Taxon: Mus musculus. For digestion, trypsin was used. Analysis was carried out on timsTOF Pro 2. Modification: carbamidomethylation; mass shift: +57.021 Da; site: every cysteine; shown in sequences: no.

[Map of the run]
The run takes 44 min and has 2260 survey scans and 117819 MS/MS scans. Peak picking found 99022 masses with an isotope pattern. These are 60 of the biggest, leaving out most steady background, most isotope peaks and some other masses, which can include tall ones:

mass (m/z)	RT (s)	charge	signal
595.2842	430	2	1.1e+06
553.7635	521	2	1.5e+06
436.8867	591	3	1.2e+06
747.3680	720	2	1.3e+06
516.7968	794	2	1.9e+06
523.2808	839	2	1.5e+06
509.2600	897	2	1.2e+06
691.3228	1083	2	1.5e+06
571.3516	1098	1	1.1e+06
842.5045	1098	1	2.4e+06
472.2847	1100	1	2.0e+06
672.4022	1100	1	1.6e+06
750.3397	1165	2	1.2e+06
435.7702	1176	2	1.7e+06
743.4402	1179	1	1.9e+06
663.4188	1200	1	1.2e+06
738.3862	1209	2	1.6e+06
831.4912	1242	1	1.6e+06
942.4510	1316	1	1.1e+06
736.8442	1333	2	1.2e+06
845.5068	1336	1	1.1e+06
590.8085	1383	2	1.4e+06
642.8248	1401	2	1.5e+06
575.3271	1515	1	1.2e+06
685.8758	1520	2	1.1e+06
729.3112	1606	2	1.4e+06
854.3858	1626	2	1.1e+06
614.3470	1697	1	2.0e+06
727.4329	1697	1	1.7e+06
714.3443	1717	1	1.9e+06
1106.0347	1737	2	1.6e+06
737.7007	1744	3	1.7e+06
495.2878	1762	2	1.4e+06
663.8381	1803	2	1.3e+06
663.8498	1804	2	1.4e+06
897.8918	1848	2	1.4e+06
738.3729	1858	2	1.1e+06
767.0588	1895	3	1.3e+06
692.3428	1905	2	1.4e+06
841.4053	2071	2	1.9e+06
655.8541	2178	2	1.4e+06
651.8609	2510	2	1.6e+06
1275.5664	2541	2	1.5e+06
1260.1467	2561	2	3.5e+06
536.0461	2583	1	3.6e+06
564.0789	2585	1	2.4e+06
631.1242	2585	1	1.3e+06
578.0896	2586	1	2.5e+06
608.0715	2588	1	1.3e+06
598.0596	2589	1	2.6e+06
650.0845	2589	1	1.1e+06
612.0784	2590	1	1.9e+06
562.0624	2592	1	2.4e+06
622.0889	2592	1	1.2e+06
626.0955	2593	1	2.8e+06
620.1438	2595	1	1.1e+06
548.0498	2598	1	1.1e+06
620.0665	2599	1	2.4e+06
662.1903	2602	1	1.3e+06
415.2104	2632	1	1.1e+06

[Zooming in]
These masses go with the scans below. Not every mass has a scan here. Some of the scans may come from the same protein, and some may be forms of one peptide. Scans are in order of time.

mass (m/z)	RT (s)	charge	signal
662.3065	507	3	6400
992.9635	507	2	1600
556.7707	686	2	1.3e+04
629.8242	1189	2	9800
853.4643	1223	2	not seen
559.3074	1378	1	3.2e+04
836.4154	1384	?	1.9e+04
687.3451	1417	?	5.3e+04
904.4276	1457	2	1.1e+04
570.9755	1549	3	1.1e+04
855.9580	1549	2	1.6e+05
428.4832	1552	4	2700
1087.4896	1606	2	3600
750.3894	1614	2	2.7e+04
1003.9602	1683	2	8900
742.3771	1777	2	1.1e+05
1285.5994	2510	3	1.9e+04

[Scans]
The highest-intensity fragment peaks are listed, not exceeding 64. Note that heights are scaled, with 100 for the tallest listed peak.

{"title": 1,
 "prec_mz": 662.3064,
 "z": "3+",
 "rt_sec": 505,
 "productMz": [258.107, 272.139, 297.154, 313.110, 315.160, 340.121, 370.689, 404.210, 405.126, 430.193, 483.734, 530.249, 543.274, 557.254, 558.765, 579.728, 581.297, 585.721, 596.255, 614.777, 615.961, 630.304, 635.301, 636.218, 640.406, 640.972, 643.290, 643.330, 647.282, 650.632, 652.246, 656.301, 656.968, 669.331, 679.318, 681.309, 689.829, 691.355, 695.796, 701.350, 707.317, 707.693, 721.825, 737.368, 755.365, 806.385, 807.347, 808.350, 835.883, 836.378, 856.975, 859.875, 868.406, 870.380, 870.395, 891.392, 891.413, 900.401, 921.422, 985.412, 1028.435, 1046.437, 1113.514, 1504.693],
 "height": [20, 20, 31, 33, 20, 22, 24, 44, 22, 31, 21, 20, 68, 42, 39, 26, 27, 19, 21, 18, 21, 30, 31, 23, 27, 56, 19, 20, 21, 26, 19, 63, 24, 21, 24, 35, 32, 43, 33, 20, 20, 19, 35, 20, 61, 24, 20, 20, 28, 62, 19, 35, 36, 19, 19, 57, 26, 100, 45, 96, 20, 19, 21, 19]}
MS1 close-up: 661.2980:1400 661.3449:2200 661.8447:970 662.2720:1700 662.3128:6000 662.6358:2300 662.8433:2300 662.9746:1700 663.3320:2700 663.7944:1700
Fragment annotation: 900.40 -> y16^2 | 985.41 -> y9 | 543.27 -> b5 | 656.30 -> prec-H2O^3 | 755.37 -> y7 | 891.39 -> y16-H2O^2 | 640.97 -> prec-CH4SO^3 | 404.21 -> y4-CH4SO | 557.25 -> y10^2 | 868.41 -> y16-CH4SO^2 | 721.83 -> y13^2 | 689.83 -> y13-CH4SO^2 | 430.19 -> b4 | 297.15 -> b3-H2O | 630.30 -> b6 | 835.88 -> y15^2 | 581.30 -> y5 | 806.39 -> y8-CH4SO | 370.69 -> b7-H2O^2 | 405.13 -> DDSS internal | 1113.51 -> y10 | 272.14 -> b5^2 | 870.38 -> y8
Assignment: GKEDISQNKDDSSLSM(+15.99)SK, 99%

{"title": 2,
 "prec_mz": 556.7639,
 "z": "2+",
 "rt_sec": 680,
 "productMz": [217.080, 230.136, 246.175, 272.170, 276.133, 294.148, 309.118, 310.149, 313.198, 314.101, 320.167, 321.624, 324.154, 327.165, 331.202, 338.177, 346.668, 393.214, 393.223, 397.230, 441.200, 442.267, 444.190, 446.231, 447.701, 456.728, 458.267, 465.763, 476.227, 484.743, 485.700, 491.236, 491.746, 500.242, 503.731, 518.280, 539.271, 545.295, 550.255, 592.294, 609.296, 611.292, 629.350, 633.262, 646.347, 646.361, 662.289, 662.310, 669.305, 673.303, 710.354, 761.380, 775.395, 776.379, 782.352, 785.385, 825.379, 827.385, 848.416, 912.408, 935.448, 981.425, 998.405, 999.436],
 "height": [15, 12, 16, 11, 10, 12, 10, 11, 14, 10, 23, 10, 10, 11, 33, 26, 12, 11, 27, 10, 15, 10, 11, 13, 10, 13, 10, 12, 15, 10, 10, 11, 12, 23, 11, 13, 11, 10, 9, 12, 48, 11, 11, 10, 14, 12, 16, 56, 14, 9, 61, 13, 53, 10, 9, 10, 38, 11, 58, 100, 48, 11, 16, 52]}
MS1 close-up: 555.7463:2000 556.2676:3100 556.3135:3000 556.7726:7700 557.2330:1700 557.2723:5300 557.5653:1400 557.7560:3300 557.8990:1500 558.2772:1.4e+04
Fragment annotation: 912.41 -> y8 | 710.35 -> y6 | 999.44 -> y9 | 609.30 -> y5 | 825.38 -> y7 | 646.35 -> y6-CH4SO | 761.38 -> y7-CH4SO | 346.67 -> y6-H2O^2 | 981.43 -> y9-H2O | 447.70 -> y8-H2O^2
Assignment: LSSDTSLM(+15.99)SR, 99%

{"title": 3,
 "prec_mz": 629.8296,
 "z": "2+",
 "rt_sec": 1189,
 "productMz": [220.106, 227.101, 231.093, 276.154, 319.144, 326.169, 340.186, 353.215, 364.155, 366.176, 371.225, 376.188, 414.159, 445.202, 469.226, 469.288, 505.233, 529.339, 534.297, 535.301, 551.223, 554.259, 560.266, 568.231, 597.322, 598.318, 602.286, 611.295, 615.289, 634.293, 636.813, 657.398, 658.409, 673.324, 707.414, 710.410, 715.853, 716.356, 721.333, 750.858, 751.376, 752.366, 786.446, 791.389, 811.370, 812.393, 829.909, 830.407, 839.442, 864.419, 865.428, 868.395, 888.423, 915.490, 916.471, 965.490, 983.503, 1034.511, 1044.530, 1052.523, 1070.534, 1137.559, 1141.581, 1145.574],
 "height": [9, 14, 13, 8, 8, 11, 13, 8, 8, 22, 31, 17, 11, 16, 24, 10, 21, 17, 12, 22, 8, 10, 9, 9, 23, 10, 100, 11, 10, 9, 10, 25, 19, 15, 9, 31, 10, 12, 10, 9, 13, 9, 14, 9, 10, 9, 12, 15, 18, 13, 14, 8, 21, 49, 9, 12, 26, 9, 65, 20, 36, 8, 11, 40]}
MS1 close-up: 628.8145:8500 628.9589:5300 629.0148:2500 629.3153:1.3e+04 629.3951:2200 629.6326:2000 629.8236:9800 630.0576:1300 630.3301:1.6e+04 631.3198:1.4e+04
Fragment annotation: 1044.53 -> y8 | 915.49 -> y7 | 1145.57 -> y9 | 657.40 -> y5 | 529.34 -> y4 | 786.45 -> y6 | 326.17 -> b3-H2O
Assignment: ITEEEQLQLR, 99%
Likely co-fragmented peptide: VHELKEHNGQVTGIDWAPESNR, charge 4, m/z 629.81; its peaks: 366.18 -> b3 | 505.23 -> y4 | 602.29 -> y5 | 673.32 -> y6

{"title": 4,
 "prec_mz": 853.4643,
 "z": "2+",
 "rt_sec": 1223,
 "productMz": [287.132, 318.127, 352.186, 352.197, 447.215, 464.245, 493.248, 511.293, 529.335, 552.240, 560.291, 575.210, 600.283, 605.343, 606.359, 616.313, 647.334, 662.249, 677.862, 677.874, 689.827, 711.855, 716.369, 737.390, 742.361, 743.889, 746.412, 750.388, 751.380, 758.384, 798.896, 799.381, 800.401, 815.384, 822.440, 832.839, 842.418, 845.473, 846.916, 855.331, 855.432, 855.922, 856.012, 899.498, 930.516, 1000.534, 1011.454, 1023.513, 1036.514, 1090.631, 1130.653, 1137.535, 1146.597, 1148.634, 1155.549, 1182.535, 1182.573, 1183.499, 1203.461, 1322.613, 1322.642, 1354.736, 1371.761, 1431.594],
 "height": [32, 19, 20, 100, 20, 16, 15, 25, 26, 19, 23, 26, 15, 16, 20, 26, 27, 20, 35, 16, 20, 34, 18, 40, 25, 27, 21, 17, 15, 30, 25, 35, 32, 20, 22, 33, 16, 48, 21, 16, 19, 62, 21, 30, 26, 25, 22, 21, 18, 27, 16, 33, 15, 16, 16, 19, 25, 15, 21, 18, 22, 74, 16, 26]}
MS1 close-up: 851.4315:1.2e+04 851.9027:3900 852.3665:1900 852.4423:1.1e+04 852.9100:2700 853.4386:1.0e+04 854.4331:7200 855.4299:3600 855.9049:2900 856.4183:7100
Fragment annotation: 352.20 -> b3 | 1354.74 -> y15 | 737.39 -> y16-H2O^2 | 899.50 -> y10 | 1090.63 -> b11 | 616.31 -> y7 | 1000.53 -> y11 | 746.41 -> y16^2 | 677.87 -> y15^2
Assignment: TLHPGTVTALVGPNGSGK, 55%; none of these, 45%

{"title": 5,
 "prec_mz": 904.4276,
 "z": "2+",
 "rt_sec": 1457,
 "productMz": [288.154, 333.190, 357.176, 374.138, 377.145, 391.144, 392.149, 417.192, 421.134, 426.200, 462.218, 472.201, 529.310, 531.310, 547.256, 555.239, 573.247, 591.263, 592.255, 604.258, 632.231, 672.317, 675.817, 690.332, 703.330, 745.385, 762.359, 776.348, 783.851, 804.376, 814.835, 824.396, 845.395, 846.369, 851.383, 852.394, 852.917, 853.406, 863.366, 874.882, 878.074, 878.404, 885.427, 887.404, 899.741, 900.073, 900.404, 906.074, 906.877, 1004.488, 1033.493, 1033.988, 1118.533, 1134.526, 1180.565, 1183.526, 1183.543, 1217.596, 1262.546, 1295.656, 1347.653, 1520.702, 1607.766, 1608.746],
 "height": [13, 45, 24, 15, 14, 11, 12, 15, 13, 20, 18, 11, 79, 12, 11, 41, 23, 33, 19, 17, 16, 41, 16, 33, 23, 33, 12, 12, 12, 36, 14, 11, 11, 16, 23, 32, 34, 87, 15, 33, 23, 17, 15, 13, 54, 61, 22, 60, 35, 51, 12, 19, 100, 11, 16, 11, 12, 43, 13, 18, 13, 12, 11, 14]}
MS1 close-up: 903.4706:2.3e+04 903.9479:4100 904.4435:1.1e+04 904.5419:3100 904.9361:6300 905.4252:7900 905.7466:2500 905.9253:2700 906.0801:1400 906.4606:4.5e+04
Fragment annotation: 1118.53 -> y9 | 529.31 -> y4 | 1004.49 -> y8 | 333.19 -> y2 | 1217.60 -> y10 | 672.32 -> b7-H2O | 804.38 -> b8 | 591.26 -> b6 | 690.33 -> b7 | 745.39 -> y6 | 357.18 -> b4-H2O | 573.25 -> b6-H2O | 462.22 -> b5 | 885.43 -> b9-H2O | 288.15 -> b3 | 887.40 -> y7-H2O | 1520.70 -> y13 | 845.40 -> y15-NH3^2 | 1607.77 -> y14 | 391.14 -> SSSE internal
Assignment: TVSSSEVNVCSEPVWK, 99%

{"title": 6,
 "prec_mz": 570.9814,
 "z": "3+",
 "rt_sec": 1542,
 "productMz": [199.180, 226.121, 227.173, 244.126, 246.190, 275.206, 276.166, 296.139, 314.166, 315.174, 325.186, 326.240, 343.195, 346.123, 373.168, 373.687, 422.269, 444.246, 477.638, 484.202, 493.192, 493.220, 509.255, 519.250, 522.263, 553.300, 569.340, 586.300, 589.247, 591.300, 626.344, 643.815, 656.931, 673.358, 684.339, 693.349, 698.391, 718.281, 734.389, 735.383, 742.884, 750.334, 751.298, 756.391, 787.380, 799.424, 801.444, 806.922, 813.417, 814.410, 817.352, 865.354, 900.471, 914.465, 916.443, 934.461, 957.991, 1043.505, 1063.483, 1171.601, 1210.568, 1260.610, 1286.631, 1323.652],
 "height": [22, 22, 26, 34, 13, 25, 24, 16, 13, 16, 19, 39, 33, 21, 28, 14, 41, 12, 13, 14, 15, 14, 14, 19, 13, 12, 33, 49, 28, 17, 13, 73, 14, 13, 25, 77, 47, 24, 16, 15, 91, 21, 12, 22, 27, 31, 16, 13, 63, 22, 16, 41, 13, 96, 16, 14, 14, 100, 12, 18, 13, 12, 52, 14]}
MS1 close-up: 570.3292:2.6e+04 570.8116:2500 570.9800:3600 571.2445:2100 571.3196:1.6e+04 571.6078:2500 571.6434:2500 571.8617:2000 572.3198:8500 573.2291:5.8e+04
Fragment annotation: 1043.51 -> y8 | 914.47 -> y7 | 742.88 -> y12^2 | 693.35 -> y11^2 | 643.82 -> y10^2 | 813.42 -> y6 | 1286.63 -> y10 | 586.30 -> y9^2 | 698.39 -> y5 | 422.27 -> y3 | 326.24 -> b3 | 569.34 -> y4 | 343.20 -> VDK internal | 799.42 -> y13^2 | 373.17 -> DKE internal | 227.17 -> b2 | 275.21 -> y2 | 684.34 -> y11-H2O^2 | 199.18 -> a2 | 346.12 -> ETD internal | 1171.60 -> y9 | 493.19 -> TDEF internal | 522.26 -> y8^2
Assignment: LLVVDKETDEFFKK, 99%

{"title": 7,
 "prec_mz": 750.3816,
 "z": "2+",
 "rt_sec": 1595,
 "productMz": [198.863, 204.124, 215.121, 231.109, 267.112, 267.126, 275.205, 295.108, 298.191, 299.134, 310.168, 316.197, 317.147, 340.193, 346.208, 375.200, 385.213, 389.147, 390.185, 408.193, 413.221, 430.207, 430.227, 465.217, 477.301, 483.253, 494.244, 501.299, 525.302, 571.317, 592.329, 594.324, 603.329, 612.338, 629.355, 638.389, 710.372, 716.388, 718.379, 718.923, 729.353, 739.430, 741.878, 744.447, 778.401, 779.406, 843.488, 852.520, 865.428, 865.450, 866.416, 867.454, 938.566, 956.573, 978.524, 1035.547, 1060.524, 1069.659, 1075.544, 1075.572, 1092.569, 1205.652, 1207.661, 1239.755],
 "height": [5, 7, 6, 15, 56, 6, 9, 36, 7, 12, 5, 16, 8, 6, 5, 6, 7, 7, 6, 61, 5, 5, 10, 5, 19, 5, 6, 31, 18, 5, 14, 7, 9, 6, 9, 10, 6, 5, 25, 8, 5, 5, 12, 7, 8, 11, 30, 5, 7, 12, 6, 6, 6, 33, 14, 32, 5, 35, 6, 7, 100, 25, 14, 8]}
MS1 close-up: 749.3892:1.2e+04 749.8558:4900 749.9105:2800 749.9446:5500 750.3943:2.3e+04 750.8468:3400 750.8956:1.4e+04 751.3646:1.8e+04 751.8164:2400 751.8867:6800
Fragment annotation: 1092.57 -> y10 | 408.19 -> b3 | 267.11 -> a2 | 295.11 -> b2 | 1035.55 -> y9 | 718.38 -> prec-CH4SO^2 | 1205.65 -> y11 | 477.30 -> y4 | 978.52 -> y8 | 592.33 -> y5 | 741.88 -> prec-NH3^2 | 865.45 -> y7 | 603.33 -> y11^2 | 275.21 -> y2 | 778.40 -> y6 | 389.15 -> SWD internal | 594.32 -> y11-H2O^2 | 390.19 -> b3-H2O | 375.20 -> FIGG internal | 1075.54 -> y10-NH3 | 465.22 -> b4
Assignment: M(+15.99)FIGGLSWDTTKK, 99%
Likely co-fragmented peptide: TGTGLLLTLQPEKK, charge 2, m/z 749.95; its peaks: 317.15 -> b4 | 430.23 -> b5 | 501.30 -> y4 | 843.49 -> y7 | 956.57 -> y8 | 1069.66 -> y9

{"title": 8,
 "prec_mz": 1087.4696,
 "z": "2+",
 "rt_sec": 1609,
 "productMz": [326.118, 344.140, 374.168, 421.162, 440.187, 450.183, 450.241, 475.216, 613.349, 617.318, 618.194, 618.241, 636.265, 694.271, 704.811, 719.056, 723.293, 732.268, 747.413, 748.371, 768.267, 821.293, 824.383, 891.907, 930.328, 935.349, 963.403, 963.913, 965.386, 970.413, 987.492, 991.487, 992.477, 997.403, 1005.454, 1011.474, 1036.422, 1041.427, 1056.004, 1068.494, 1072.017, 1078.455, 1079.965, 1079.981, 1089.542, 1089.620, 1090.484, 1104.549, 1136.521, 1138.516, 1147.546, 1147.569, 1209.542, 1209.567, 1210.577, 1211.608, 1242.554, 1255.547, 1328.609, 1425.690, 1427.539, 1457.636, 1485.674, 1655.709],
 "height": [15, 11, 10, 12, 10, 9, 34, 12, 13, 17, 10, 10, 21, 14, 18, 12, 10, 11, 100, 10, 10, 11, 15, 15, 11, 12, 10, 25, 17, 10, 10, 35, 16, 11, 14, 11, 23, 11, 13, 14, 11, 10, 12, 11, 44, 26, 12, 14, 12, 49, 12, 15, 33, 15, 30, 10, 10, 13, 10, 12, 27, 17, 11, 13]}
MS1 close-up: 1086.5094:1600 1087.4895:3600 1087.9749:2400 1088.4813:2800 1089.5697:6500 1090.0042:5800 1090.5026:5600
Fragment annotation: 747.41 -> y6 | 1138.52 -> y9 | 991.49 -> y8 | 450.24 -> y3 | 1427.54 -> b13 | 1036.42 -> b10 | 636.27 -> b6 | 965.39 -> b9 | 1209.57 -> y10 | 374.17 -> TNAS internal | 963.40 -> y17^2 | 1078.46 -> prec-H2O^2 | 618.24 -> b6-H2O
Assignment: FTNASDDDVAM(+15.99)DEPSLQFR, 90%

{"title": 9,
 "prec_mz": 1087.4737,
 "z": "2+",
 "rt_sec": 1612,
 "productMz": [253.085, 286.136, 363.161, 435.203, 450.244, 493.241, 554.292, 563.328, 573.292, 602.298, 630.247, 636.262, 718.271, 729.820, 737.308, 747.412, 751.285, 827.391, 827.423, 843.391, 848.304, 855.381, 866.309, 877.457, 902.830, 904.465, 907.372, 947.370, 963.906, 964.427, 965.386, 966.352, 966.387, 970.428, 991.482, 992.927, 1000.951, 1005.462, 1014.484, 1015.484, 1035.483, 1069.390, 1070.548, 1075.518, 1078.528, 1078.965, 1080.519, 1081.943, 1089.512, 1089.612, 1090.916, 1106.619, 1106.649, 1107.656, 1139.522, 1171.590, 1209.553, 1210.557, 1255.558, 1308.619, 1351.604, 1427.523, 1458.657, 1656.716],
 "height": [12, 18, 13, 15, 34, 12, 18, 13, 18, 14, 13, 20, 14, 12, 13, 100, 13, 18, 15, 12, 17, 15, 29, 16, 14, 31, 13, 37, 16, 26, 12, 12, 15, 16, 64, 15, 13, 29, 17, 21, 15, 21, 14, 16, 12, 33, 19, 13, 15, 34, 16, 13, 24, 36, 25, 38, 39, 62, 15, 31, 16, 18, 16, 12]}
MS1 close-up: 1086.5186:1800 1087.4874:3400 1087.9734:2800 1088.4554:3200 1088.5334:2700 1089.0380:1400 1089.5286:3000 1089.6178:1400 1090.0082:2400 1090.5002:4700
Same precursor as scan 8 and at about the same time. The peaks in common include scan 8's b6, b9, b13, y3, y6, y8 and y10.
Fragment annotation: 747.41 -> y6 | 991.48 -> y8 | 1209.55 -> y10 | 947.37 -> b9-H2O | 450.24 -> y3 | 1078.97 -> prec-NH3^2 | 1308.62 -> y11 | 866.31 -> b8 | 636.26 -> b6 | 286.14 -> DVA internal | 1427.52 -> b13 | 848.30 -> b8-H2O | 966.39 -> b9+i | 363.16 -> b3 | 563.33 -> y4 | 751.29 -> b7 | 965.39 -> b9
Assignment: FTNASDDDVAM(+15.99)DEPSLQFR, 99%

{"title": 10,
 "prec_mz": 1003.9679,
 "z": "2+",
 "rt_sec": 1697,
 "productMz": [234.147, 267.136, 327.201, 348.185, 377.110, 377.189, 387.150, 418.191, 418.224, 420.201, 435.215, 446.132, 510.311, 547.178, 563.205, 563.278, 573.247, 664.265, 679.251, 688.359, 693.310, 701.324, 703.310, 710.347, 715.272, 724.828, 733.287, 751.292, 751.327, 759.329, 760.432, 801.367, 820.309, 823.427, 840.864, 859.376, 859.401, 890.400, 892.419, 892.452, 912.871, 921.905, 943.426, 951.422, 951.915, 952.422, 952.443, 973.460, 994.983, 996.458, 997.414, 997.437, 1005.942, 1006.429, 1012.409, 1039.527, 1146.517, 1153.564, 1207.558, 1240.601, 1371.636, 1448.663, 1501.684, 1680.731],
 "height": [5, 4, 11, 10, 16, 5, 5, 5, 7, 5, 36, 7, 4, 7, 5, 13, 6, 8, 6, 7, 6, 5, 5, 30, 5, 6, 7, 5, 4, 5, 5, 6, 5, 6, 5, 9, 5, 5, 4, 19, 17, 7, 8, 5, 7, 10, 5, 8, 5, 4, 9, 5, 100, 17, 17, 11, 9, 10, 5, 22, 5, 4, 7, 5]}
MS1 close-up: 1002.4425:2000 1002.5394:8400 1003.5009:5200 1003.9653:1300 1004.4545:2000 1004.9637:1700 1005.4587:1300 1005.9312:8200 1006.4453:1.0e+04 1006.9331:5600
Fragment annotation: 327.20 -> b3 | 418.22 -> y4 | 688.36 -> y7 | 1680.73 -> y15 | 890.40 -> y16^2 | 1207.56 -> y12 | 840.86 -> y15^2 | 759.33 -> y14^2
Assignment: NLVYM(+15.99)YGDM(+15.99)LSNVGAAEK, 90%

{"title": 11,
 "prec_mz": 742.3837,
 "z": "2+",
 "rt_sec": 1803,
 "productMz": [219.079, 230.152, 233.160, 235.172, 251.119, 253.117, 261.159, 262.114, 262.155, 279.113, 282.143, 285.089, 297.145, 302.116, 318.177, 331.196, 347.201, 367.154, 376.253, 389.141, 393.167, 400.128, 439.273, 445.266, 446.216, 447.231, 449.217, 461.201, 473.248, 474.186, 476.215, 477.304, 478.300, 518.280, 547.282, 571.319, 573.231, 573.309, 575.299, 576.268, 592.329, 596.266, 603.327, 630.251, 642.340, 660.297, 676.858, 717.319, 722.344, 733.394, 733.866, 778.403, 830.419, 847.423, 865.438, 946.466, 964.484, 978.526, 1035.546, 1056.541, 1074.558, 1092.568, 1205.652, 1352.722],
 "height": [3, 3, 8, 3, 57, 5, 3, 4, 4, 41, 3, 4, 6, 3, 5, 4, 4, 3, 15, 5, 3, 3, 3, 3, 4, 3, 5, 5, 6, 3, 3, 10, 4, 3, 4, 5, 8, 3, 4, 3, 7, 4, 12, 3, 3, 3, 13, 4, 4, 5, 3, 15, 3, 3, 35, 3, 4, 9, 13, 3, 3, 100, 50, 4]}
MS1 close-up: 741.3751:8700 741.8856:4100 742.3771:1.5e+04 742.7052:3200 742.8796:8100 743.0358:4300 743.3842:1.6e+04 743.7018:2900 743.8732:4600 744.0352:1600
Compared with scan 7, the neutral mass is about 16.00 Da lighter. The peaks in common include that scan's y5, y6, y7, y8, y9, y10, y11 and y11^2. Shifted by that mass: scan 7's b2 to 279.11, b4 to 449.22.
Fragment annotation: 1092.57 -> y10 | 251.12 -> a2 | 1205.65 -> y11 | 279.11 -> b2 | 865.44 -> y7 | 778.40 -> y6 | 376.25 -> y3 | 676.86 -> y12^2 | 1035.55 -> y9 | 603.33 -> y11^2 | 477.30 -> y4 | 978.53 -> y8 | 592.33 -> y5 | 449.22 -> b4 | 575.30 -> y5-NH3 | 331.20 -> TTK internal | 1352.72 -> y12 | 847.42 -> y7-H2O | 1074.56 -> y10-H2O | 733.87 -> prec-NH3^2 | 261.16 -> FI internal | 518.28 -> y9^2
Assignment: MFIGGLSWDTTKK, 99%

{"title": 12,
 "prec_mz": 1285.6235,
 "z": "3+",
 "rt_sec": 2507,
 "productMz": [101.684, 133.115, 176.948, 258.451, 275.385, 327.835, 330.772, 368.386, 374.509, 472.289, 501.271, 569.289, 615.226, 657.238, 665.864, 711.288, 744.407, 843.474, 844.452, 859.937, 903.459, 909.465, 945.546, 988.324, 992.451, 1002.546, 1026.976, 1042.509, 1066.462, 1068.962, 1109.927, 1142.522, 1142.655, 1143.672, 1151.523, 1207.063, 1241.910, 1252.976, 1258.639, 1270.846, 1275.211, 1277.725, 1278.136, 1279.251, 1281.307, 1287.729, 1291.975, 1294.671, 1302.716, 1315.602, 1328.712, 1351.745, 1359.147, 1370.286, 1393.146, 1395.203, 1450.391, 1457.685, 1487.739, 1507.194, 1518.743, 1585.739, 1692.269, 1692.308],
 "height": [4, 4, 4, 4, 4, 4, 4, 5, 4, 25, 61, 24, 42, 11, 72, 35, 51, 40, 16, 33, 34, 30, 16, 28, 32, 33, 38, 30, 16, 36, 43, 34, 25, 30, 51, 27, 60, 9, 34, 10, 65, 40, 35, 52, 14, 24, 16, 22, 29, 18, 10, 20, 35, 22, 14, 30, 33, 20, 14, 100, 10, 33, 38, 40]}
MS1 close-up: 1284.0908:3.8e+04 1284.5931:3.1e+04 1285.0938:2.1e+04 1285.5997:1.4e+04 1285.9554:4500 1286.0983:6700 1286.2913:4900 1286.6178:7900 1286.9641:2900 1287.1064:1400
Fragment annotation: 744.41 -> y8 | 843.47 -> y9 | 1692.31 -> b33^2 | 1068.96 -> b20^2 | 903.46 -> y18^2 | 1207.06 -> b22^2 | 1142.66 -> y12 | 472.29 -> y4 | 1487.74 -> b14 | 1328.71 -> y14
Assignment: LGKPEDCAGIVSFLCSEDASYINGETVVVGGGTPSRL, 90%

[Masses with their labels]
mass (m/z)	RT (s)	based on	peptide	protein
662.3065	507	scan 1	GKEDISQNKDDSSLSM(+15.99)SK	Osbpl8
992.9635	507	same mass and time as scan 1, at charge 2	GKEDISQNKDDSSLSM(+15.99)SK	Osbpl8
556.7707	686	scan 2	LSSDTSLM(+15.99)SR	Tap2
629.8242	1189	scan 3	ITEEEQLQLR	Pik3cd
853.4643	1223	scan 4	TLHPGTVTALVGPNGSGK (uncertain)	Tap2 (or a close relative), if the peptide is right
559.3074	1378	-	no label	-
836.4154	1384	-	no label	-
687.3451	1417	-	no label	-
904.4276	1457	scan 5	TVSSSEVNVCSEPVWK	Pik3cd
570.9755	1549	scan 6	LLVVDKETDEFFKK	Nherf1
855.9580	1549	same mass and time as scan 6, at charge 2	LLVVDKETDEFFKK	Nherf1
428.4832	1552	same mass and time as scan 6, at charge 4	LLVVDKETDEFFKK	Nherf1
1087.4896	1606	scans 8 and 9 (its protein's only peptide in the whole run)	FTNASDDDVAM(+15.99)DEPSLQFR	Frmd8 (rests on one peptide)
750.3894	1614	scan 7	M(+15.99)FIGGLSWDTTKK	Hnrnpd
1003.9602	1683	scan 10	NLVYM(+15.99)YGDM(+15.99)LSNVGAAEK	Tap2
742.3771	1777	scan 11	MFIGGLSWDTTKK	Hnrnpd
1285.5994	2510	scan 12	LGKPEDCAGIVSFLCSEDASYINGETVVVGGGTPSRL	Dhrs4

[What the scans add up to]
- Scans 2 and 10: 2 peptides of Antigen peptide transporter 2 (Tap2, P36371). These scans cover residues 252-261 and 424-441 of its 702 residues. Scan 4 may belong here too.
- Scans 3 and 5: 2 peptides of Phosphatidylinositol 4,5-bisphosphate 3-kinase catalytic subunit delta isoform (Pik3cd, Q3T9Y0). These scans cover residues 357-372 and 503-512 of its 1047 residues.